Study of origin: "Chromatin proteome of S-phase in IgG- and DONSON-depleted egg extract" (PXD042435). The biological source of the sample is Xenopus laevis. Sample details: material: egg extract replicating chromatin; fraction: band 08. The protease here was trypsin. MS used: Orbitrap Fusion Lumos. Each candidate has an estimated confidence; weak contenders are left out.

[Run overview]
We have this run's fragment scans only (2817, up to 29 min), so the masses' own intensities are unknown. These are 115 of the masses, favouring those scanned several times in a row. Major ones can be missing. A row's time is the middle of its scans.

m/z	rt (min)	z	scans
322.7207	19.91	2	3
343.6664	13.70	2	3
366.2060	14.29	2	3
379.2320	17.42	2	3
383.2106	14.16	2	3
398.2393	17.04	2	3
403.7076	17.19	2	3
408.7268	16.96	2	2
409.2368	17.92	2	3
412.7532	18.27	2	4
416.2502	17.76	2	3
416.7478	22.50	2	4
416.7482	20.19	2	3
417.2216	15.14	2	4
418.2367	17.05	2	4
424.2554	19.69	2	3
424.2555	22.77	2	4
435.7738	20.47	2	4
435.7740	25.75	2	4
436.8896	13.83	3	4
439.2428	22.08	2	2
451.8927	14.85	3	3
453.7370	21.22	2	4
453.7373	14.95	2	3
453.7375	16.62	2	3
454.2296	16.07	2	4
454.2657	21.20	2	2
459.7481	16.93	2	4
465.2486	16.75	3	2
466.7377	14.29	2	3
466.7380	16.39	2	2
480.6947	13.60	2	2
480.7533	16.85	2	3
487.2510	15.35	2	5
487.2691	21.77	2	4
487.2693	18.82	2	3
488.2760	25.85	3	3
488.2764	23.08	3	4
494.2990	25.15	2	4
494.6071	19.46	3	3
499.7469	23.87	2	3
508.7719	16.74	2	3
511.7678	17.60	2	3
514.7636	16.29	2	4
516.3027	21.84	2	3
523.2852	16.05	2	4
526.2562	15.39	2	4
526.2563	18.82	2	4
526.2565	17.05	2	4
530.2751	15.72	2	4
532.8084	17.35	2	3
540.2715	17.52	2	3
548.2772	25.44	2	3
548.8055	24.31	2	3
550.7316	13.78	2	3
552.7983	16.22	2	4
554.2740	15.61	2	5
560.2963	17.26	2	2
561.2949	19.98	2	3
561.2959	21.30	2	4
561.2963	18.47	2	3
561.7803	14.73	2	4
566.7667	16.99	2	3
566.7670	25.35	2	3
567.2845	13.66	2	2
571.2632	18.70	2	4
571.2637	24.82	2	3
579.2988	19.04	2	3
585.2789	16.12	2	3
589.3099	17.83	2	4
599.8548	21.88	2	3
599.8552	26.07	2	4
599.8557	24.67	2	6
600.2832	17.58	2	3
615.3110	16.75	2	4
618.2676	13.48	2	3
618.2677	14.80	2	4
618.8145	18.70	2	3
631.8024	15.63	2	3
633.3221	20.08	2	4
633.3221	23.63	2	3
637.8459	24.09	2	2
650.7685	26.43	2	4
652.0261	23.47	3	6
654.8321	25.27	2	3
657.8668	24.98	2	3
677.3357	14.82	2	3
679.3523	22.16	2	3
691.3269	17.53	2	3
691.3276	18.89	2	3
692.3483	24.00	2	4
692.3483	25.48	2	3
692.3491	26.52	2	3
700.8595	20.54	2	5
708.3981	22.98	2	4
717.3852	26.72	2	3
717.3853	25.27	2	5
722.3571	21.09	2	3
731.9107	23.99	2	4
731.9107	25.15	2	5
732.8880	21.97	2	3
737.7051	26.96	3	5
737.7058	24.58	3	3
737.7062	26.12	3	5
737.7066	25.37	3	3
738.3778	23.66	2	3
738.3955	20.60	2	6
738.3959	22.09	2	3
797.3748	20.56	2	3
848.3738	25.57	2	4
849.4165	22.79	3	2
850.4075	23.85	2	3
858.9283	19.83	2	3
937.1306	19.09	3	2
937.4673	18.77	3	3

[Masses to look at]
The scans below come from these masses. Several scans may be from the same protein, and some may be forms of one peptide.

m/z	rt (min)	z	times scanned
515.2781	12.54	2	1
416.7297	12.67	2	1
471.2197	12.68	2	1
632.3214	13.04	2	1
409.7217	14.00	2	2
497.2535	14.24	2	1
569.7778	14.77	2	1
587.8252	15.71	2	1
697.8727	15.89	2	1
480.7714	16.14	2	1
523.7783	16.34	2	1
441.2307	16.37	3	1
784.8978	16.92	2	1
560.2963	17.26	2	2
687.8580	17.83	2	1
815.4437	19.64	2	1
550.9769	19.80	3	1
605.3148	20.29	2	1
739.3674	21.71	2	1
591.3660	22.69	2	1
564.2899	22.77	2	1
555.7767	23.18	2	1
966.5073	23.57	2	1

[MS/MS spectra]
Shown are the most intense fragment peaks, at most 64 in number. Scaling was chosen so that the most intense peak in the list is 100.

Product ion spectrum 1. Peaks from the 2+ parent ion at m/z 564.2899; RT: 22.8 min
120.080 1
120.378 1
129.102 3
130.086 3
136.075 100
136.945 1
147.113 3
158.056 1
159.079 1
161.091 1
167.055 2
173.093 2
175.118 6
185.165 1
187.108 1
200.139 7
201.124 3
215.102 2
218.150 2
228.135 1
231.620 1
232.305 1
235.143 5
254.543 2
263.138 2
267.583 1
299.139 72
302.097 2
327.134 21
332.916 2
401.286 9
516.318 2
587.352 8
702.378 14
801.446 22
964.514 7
Best candidate: YYVDADLLR
ID confidence: high
Could also be: -
Fragment ions:
136.08,imm Y
299.14,a2+
801.45,y7+
327.13,b2+
702.38,y6+
401.29,y3+
587.35,y5+
964.51,y8+
175.12,y1+
235.14,int(YV-CO)
215.10,int(VD)
302.10,int(DAD)
516.32,y4+
263.14,int(YV)
187.11,int(VD-CO)

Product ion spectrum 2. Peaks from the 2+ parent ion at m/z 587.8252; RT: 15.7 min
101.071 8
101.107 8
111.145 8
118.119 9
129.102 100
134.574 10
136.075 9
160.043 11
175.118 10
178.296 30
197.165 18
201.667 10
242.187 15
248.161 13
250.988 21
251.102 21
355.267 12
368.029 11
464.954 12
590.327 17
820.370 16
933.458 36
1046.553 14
Best candidate: KLIDDTNISR
ID confidence: high
Could also be: -
Fragment ions:
933.46,y8+
590.33,y5+
820.37,y7+
242.19,b2+
1046.55,y9+
355.27,b3+
175.12,y1+
101.11,a1+

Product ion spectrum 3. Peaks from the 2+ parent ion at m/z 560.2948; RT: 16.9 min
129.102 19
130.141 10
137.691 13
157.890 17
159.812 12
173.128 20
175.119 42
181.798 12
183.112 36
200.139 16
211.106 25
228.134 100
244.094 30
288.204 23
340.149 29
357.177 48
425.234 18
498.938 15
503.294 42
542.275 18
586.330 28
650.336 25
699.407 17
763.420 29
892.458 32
Best candidate: LNELM(+15.99)SQIR
ID confidence: high
Could also be: -
Fragment ions:
228.13,b2+
357.18,b3+
503.29,y4+
175.12,y1+
892.46,y7+
244.09,int(NE)
763.42,y6+
340.15,b3-NH3+
586.33,y5-CH4SO+
650.34,y5+
211.11,b2-NH3+
288.20,y2+
200.14,a2+

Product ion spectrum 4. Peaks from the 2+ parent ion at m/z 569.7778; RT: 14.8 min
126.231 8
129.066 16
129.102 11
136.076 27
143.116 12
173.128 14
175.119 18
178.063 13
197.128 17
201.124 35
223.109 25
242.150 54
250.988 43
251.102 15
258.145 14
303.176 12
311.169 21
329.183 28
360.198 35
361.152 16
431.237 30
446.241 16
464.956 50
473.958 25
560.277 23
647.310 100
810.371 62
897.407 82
Best candidate: AGLSYSEAGQR
ID confidence: high
Could also be: -
Fragment ions:
647.31,y6+
897.41,y8+
810.37,y7+
242.15,b3+
201.12,int(LS)
360.20,y3+
431.24,y4+
329.18,b4+
136.08,imm Y
223.11,int(SY-CO)
560.28,y5+
311.17,b4-H2O+
175.12,y1+
129.07,b2+
251.10,int(SY)
258.15,int(GLS)
173.13,int(LS-CO)
303.18,y2+

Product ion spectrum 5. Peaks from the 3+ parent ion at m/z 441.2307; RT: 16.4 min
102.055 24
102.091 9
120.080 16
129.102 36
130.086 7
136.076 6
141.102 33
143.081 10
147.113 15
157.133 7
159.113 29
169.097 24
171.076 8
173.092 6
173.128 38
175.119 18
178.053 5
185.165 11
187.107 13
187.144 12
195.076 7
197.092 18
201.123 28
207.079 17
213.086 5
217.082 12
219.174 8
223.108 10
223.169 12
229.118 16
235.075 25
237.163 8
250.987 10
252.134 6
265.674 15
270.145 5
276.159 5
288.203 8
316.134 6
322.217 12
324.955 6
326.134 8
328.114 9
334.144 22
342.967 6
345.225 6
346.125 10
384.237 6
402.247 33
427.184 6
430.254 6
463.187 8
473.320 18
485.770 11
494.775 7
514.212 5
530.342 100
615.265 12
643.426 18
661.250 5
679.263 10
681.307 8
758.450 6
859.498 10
Best candidate: M(+15.99)SVETDIGGLRK
ID confidence: high
Could also be: -
Fragment ions:
530.34,y5+
129.10,y1-H2O+
235.08,b2+
102.06,imm E
334.14,b3+
643.43,y6+
473.32,y4+
207.08,a2+
147.11,y1+
265.67,y5++
615.27,b6-CH4SO+
322.22,y6++
485.77,y9-H2O++
859.50,y8+
679.26,b6+
346.13,int(ETD)
328.11,int(ETD-H2O)
237.16,y4++
171.08,b2-CH4SO+
463.19,b4+
130.09,y1-NH3+
494.78,y9++
758.45,y7+
430.25,y8++
384.24,int(GGLR)
316.13,b3-H2O+
270.15,b3-CH4SO+
661.25,b6-H2O+

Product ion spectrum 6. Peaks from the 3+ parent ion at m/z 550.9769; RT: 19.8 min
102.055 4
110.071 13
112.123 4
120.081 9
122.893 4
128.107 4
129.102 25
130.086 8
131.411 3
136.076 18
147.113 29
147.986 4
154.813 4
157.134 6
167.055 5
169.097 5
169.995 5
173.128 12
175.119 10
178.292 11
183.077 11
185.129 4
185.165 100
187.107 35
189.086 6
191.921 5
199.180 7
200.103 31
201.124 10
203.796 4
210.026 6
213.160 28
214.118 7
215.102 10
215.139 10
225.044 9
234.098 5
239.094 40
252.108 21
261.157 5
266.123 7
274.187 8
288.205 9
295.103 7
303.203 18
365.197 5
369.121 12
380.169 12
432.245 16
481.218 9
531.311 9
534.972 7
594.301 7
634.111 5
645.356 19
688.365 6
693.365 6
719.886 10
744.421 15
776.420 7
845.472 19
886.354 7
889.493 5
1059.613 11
Best candidate: VLGGHQTLTVNVEGVK
ID confidence: high
Could also be: -
Fragment ions:
185.17,a2+
147.11,y1+
213.16,b2+
129.10,y1-H2O+
252.11,int(GGH)
645.36,y6+
845.47,y8+
303.20,y3+
432.25,y4+
744.42,y7+
110.07,imm H
380.17,int(GGHQ)
173.13,int(TV-CO)
1059.61,y10+
215.14,int(TL)
201.12,int(TV)
719.89,y14++
531.31,y5+
130.09,y1-NH3+
214.12,int(VN)
266.12,int(HQ)
776.42,y15++
693.37,b7+
889.49,b9-H2O+
102.06,imm E

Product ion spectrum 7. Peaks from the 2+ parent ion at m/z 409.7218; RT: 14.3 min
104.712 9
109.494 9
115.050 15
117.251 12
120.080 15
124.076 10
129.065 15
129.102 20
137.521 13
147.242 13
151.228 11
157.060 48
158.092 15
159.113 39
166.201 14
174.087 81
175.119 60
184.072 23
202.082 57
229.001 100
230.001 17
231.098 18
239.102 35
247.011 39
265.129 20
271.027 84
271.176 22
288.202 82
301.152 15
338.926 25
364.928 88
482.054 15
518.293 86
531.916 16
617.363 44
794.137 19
Best candidate: NSVTELR
ID confidence: low
Could also be: -
Fragment ions:
518.29,y4+
288.20,y2+
174.09,a2+
175.12,y1+
202.08,b2+
617.36,y5+
184.07,b2-H2O+
271.18,y2-NH3+
231.10,int(TE)
158.09,y1-NH3+
301.15,b3+

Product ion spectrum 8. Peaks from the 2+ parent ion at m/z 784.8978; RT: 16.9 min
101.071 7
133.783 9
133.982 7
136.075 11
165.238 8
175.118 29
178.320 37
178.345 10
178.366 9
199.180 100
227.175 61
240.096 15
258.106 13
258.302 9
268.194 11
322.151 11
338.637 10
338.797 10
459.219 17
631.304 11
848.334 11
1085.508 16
Best candidate: LIEQGLNDNLHM(+15.99)R
ID confidence: fairly high
Could also be: -
Fragment ions:
199.18,a2+
227.18,b2+
175.12,y1+
459.22,y3+
1085.51,y9+
240.10,int(EQ-H2O)
258.11,int(EQ)
322.15,y2+
101.07,imm Q

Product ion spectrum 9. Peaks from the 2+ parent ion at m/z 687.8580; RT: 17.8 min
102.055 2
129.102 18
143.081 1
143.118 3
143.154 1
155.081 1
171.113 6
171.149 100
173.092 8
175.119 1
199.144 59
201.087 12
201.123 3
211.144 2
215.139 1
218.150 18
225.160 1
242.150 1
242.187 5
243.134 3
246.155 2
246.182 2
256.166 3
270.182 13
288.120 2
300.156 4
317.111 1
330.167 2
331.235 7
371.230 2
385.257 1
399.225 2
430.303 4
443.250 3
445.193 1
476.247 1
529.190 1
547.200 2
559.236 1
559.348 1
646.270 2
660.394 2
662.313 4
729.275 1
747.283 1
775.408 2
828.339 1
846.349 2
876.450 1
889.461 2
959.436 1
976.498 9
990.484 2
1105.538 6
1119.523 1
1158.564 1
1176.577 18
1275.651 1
Best candidate: VVAESNDTEVLKA
ID confidence: high
Could also be: -
Fragment ions:
171.15,a2+
199.14,b2+
1176.58,y11+
218.15,y2+
270.18,b3+
201.09,int(AE)
976.50,y9+
173.09,int(AE-CO)
331.24,y3+
171.11,int(VA)
1105.54,y10+
242.19,a3+
430.30,y4+
300.16,int(VAE)
201.12,y2-NH3+
143.12,int(VA-CO)
443.25,int(TEVL)
660.39,y6+
889.46,y8+
330.17,int(TEV)
288.12,int(AES)
102.06,imm E
371.23,a4+
399.23,b4+
559.35,y5+
1158.56,y11-H2O+
445.19,int(DTEV)
317.11,int(SND)
1275.65,y12+

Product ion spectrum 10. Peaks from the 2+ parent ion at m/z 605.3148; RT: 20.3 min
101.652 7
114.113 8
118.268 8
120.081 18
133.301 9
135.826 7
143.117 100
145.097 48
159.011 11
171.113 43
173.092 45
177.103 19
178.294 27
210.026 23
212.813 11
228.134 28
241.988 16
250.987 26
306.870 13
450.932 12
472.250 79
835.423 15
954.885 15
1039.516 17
Best candidate: AVGFSYIPNNK
ID confidence: fairly high
Could also be: -
Fragment ions:
143.12,a2+
472.25,y4+
171.11,b2+
228.13,b3+
120.08,imm F
1039.52,y9+
835.42,b8+

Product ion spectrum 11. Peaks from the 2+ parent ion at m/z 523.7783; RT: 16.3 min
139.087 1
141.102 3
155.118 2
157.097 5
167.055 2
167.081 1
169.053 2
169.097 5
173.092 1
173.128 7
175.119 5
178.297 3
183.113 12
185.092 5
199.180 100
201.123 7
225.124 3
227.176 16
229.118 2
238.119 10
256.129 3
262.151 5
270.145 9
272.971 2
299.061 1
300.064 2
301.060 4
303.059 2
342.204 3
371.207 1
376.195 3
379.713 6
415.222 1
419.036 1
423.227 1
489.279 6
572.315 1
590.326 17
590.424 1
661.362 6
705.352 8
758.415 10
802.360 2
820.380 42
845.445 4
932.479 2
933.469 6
Against scan 2, the neutral mass is about 128.09 Da lighter. The peaks in common include scan 2's y1+, y5+, y7+ and y8+. Shifted by that mass: scan 2's b3+ to 227.18 (b2+ here).
Best candidate: LIDDTNISR
ID confidence: high
Could also be: -
Fragment ions:
199.18,a2+
820.38,y7+
590.33,y5+
227.18,b2+
705.35,y6+
933.47,y8+
489.28,y4+
262.15,y2+
175.12,y1+
342.20,b3+
229.12,int(ID)
572.32,y5-H2O+
Another precursor seems to contribute: LSSPATLNSR, charge 2, m/z 523.29; its peaks: b2+ 201.12, y3+ 376.20, y6+ 661.36, y7+ 758.42, y8+ 845.45, y9+ 932.48

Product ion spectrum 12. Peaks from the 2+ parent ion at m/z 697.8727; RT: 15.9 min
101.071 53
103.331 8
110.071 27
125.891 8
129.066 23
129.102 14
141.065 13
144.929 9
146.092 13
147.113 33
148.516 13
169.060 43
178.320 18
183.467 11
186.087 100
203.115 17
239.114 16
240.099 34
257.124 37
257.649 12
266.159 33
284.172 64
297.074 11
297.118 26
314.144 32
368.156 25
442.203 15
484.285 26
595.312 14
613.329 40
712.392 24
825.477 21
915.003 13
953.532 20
Best candidate: GQQQQLVESLHK
ID confidence: high
Could also be: -
Fragment ions:
186.09,b2+
284.17,y2+
101.07,imm Q
169.06,b2-NH3+
613.33,y5+
257.12,int(QQ)
147.11,y1+
266.16,y2-H2O+
314.14,b3+
110.07,imm H
484.29,y4+
297.12,b3-NH3+
712.39,y6+
825.48,y7+
953.53,y8+
442.20,b4+
595.31,y5-H2O+
129.10,y1-H2O+

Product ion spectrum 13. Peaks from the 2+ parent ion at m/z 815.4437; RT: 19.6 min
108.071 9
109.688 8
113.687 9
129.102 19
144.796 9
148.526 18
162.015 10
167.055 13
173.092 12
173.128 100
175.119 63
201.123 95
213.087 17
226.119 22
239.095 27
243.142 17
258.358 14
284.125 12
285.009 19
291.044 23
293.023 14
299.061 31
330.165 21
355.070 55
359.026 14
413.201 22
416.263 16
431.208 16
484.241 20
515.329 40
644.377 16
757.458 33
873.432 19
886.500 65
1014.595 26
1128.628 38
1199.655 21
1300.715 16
Best candidate: SLETANKELEVQIR
ID confidence: high
Could also be: -
Fragment ions:
173.13,a2+
201.12,b2+
886.50,y7+
175.12,y1+
515.33,y4+
1128.63,y9+
757.46,y6+
1014.60,y8+
413.20,b4-H2O+
330.17,b3+
1199.66,y10+
484.24,b5-H2O+
873.43,b8+
243.14,int(NK)
416.26,y3+
431.21,b4+
644.38,y5+
1300.72,y11+
173.09,int(TA)

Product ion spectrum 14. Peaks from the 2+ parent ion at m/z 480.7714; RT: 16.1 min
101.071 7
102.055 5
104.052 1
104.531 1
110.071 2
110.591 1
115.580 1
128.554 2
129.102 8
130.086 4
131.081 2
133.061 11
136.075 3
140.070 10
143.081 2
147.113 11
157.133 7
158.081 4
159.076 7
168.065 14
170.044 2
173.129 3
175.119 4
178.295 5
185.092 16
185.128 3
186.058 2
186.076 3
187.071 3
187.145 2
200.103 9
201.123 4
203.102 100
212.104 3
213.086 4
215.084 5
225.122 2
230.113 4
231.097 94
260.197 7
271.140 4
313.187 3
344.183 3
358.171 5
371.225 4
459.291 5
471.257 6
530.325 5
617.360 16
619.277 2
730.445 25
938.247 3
Best candidate: TELSAAQIK
ID confidence: high
Could also be: -
Fragment ions:
203.10,a2+
231.10,b2+
730.45,y7+
617.36,y6+
147.11,y1+
200.10,int(AQ)
129.10,y1-H2O+
260.20,y2+
101.07,imm Q
159.08,int(SA)
102.06,imm E
459.29,y4+
358.17,int(SAAQ)
530.33,y5+
201.12,int(LS)
130.09,y1-NH3+
271.14,int(AAQ)
230.11,int(SAA)
213.09,b2-H2O+
371.23,y3-NH3+
173.13,int(LS-CO)
212.10,int(SAA-H2O)
344.18,b3+
313.19,int(AQI)
143.08,int(AA)
131.08,int(SA-CO)

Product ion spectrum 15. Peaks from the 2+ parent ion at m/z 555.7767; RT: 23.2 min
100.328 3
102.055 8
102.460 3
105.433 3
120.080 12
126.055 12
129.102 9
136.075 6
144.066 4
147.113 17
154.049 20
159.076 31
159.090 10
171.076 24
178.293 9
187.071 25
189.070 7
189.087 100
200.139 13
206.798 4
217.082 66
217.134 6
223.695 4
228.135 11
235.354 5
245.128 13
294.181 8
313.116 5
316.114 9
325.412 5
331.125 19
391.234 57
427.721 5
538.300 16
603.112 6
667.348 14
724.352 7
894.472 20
Best candidate: SENLEFPFK
ID confidence: high
Could also be: -
Fragment ions:
189.09,a2+
217.08,b2+
391.23,y3+
894.47,y7+
331.13,b3+
147.11,y1+
538.30,y4+
667.35,y5+
200.14,int(NL-CO)
245.13,int(FP)
120.08,imm F
228.14,int(NL)
129.10,y1-H2O+
102.06,imm E
294.18,y2+
217.13,int(FP-CO)
313.12,b3-H2O+

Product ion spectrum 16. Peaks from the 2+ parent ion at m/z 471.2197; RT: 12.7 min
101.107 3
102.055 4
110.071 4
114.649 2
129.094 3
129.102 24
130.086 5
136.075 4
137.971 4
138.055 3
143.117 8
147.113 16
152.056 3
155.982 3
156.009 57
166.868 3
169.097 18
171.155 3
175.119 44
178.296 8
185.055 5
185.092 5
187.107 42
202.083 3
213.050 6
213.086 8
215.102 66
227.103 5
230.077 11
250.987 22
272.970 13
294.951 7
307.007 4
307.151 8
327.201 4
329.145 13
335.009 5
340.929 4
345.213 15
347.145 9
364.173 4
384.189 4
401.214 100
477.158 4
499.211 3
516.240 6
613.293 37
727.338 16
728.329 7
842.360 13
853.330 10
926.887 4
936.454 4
Best candidate: VDNPDPER
ID confidence: high
Could also be: -
Fragment ions:
401.21,y3+
215.10,b2+
175.12,y1+
187.11,a2+
613.29,y5+
727.34,y6+
842.36,y7+
329.15,b3+
230.08,int(DN)
307.15,y5++
213.09,int(PD)
516.24,y4+
227.10,int(PE)
185.09,int(PD-CO)
364.17,y6++
384.19,y3-NH3+
102.06,imm E
499.21,y4-NH3+
202.08,int(DN-CO)

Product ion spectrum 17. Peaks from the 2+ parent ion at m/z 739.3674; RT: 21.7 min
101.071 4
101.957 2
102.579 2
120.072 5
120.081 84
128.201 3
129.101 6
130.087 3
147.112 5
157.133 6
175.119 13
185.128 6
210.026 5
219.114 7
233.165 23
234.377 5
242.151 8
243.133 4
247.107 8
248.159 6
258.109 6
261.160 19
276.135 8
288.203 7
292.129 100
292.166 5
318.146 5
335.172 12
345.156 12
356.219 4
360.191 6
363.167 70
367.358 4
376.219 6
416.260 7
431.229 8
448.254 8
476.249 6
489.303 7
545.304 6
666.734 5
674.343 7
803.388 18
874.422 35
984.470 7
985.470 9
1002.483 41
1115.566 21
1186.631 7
Best candidate: SGFAIQAEEEQLR
ID confidence: high
Could also be: -
Fragment ions:
292.13,b3+
120.08,imm F
363.17,b4+
1002.48,y8+
874.42,y7+
1115.57,y9+
803.39,y6+
175.12,y1+
335.17,a4+
345.16,b4-H2O+
985.47,y8-H2O+ M+1
448.25,a5+
276.14,int(GFA)
242.15,int(IQ)
219.11,int(FA)
416.26,y3+
984.47,y8-H2O+
288.20,y2+
674.34,y5+
545.30,y4+
157.13,int(AI-CO)
476.25,b5+
258.11,int(EQ)
185.13,int(AI)
101.07,imm Q

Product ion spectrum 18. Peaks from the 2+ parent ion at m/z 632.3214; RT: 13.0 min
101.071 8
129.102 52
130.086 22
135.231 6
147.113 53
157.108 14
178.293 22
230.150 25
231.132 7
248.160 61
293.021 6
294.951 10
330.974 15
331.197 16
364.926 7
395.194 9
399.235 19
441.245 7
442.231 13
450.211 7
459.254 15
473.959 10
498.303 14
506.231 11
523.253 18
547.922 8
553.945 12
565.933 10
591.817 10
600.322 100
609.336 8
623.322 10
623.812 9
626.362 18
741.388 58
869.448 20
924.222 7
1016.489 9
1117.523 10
Best candidate: RLEVQDQM(+15.99)TK
ID confidence: high
Could also be: -
Fragment ions:
600.32,precursor-CH4SO++
248.16,y2+
741.39,b6+
147.11,y1+
129.10,y1-H2O+
230.15,y2-H2O+
130.09,y1-NH3+
869.45,b7+
399.24,b3+
523.25,y4+
626.36,b5+
331.20,y3-CH4SO+
459.25,y4-CH4SO+
498.30,b4+
506.23,y4-NH3+
623.32,precursor-H2O++
1117.52,b9+
395.19,y3+
623.81,precursor-NH3++
1016.49,b8+
101.07,imm Q
609.34,b5-NH3+
231.13,y2-NH3+

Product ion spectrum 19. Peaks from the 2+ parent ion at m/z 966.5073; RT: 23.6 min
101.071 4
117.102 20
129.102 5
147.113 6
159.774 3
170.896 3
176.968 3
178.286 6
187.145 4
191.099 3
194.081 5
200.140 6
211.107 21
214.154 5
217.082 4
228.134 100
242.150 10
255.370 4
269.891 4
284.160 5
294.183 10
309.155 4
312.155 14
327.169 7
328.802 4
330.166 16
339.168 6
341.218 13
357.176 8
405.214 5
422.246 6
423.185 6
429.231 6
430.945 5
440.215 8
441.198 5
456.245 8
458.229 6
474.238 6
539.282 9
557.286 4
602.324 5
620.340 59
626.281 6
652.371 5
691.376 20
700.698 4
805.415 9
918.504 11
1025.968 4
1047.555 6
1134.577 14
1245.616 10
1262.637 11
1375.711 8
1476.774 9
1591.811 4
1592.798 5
Best candidate: VQLDTIQSELNAPTQFK
ID confidence: high
Could also be: -
Fragment ions:
228.13,b2+
620.34,y5+
211.11,b2-NH3+
691.38,y6+
330.17,int(LDT)
1134.58,y10+
312.16,int(LDT-H2O)
341.22,b3+
918.50,y8+
1262.64,y11+
294.18,y2+
242.15,int(QL)
1245.62,y11-NH3+
805.42,y7+
1476.77,y13+
539.28,b5-H2O+
1375.71,y12+
456.25,b4+
357.18,int(QLD)
1047.56,y9+
147.11,y1+
200.14,a2+
474.24,int(PTQF)
214.15,int(QL-CO)
129.10,y1-H2O+
405.21,y3-NH3+
602.32,y5-H2O+
652.37,b6-H2O+
1591.81,y14+
557.29,b5+
101.07,imm Q
217.08,int(DT)

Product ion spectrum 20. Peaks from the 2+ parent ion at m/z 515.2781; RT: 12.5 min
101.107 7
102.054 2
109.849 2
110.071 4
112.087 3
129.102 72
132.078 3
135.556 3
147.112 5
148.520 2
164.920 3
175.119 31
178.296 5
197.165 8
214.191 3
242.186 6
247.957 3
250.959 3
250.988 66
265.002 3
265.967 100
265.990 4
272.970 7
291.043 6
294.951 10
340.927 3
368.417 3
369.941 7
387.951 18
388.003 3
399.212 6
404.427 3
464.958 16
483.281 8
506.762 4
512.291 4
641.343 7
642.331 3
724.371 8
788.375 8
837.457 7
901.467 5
Best candidate: KLM(+15.99)ELSHR
ID confidence: high
Could also be: -
Fragment ions:
175.12,y1+
788.38,y6+
724.37,y6-CH4SO+
483.28,precursor-CH4SO++
641.34,y5+
837.46,y7-CH4SO+
101.11,a1+
242.19,b2+
399.21,y3+
901.47,y7+
110.07,imm H
506.76,precursor-NH3++
512.29,y4+
214.19,a2+
112.09,imm R-NH3
102.05,imm E

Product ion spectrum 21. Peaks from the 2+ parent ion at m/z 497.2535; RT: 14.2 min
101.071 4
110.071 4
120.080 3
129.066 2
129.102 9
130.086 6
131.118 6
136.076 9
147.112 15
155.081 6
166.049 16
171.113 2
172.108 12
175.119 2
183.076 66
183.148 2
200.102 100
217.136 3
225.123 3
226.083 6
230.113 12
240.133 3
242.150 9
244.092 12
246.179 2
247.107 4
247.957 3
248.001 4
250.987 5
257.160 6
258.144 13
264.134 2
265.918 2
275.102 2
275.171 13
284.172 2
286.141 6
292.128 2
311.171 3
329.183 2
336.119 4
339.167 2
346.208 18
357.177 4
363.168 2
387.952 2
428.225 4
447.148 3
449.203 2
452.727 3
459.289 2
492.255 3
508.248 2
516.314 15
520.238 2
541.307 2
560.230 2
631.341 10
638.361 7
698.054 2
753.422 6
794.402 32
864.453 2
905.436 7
Best candidate: AQYDGLAQK
ID confidence: high
Could also be: -
Fragment ions:
200.10,b2+
183.08,b2-NH3+
794.40,y7+
346.21,y3+
147.11,y1+
516.31,y5+
275.17,y2+
258.14,y2-NH3+
172.11,a2+
631.34,y6+
129.10,y1-H2O+
242.15,int(GLA)
136.08,imm Y
905.44,y8-NH3+
130.09,y1-NH3+
257.16,y2-H2O+
286.14,int(DGL)
336.12,int(YDG)
101.07,imm Q
357.18,int(DGLA)
452.73,y8-H2O++
459.29,y4+
449.20,int(YDGL)
329.18,y3-NH3+
363.17,b3+
171.11,int(GL)
264.13,int(QY-CO)
292.13,int(QY)

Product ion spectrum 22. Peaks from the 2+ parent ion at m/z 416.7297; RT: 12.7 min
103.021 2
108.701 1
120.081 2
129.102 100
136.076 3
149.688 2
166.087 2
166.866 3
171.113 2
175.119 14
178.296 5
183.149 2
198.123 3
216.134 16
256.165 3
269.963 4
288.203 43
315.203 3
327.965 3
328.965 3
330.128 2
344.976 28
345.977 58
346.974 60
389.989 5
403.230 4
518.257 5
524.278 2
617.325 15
Best candidate: SKVDDLR
ID confidence: fairly high
Could also be: -
Fragment ions:
288.20,y2+
216.13,b2+
617.33,y5+
175.12,y1+
518.26,y4+
403.23,y3+
315.20,b3+
198.12,b2-H2O+
330.13,int(VDD)

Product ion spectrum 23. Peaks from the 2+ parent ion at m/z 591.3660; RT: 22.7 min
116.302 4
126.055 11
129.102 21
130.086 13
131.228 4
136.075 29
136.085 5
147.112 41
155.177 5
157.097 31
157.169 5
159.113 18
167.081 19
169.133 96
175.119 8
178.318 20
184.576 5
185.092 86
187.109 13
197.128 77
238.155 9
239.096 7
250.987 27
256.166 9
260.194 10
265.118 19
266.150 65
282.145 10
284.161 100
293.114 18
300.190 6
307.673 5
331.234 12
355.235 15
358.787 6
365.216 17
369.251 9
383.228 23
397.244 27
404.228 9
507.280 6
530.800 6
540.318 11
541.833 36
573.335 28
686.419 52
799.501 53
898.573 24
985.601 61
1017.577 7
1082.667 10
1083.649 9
Best candidate: VPSVILNQALK
ID confidence: high
Could also be: -
Fragment ions:
284.16,b3+
169.13,a2+
185.09,int(PS)
197.13,b2+
266.15,b3-H2O+
985.60,y9+
799.50,y7+
686.42,y6+
147.11,y1+
541.83,y10++
157.10,int(PS-CO)
573.34,y5+
397.24,int(PSVI)
898.57,y8+
383.23,b4+
129.10,y1-H2O+
167.08,int(PS-H2O)
159.11,int(SV-CO)
365.22,b4-H2O+
355.24,a4+
187.11,int(SV)
130.09,y1-NH3+
331.23,y3+
260.19,y2+
1082.67,y10+
256.17,a3+
300.19,int(SVI)

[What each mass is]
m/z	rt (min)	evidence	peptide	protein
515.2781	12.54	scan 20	KLM(+15.99)ELSHR	nup54.S
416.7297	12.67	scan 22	SKVDDLR	-
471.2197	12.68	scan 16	VDNPDPER	nup54.S
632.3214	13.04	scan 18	RLEVQDQM(+15.99)TK	nup54.S
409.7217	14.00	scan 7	NSVTELR (only a guess)	krt18-b (or a close relative), if the peptide is right
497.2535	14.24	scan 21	AQYDGLAQK	krt18-b (or a close relative)
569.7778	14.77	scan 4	AGLSYSEAGQR	faap100.L
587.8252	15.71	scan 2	KLIDDTNISR	krt18-b (or a close relative)
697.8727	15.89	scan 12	GQQQQLVESLHK	nup54.S
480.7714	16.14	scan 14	TELSAAQIK	a variant or close relative of nup54.S
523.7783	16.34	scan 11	LIDDTNISR	krt18-b (or a close relative)
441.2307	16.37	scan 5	M(+15.99)SVETDIGGLRK	krt18-b (or a close relative)
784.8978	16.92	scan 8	LIEQGLNDNLHM(+15.99)R	nup54.S
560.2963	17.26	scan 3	LNELM(+15.99)SQIR	nup54.S
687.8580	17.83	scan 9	VVAESNDTEVLKA	krt18-b (or a close relative)
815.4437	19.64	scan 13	SLETANKELEVQIR	krt18-b (or a close relative)
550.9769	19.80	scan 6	VLGGHQTLTVNVEGVK	nup54.S
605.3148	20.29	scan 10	AVGFSYIPNNK	nup54.S
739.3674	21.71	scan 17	SGFAIQAEEEQLR	nup54.S
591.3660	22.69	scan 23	VPSVILNQALK	faap100.L
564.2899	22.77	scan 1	YYVDADLLR	nup54.S
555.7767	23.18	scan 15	SENLEFPFK	faap100.L
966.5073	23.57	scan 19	VQLDTIQSELNAPTQFK	nup54.S

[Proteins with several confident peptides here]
- Scans 1, 3, 6, 8, 10, 12, 14, 16, 17, 18, 19 and 20: 12 peptides of 54 kDa nucleoporin (nup54.S, A0A8J1LKZ2) or of its close relatives.
- Scans 2, 5, 9, 11, 13 and 21: 6 peptides of Keratin, type I cytoskeletal 18-B (krt18-b, Q7SY65). These scans cover residues 103-116, 178-198, 256-264 and 420-432 of its 432 residues. 3 of the peptides could also come from a close relative. Scan 7 may belong here too.
- Scans 4, 15 and 23: 3 peptides of Uncharacterized protein LOC414454 isoform X2 (faap100.L, A0A8J1LPM8). These scans cover residues 429-439, 564-572 and 682-692 of its 847 residues.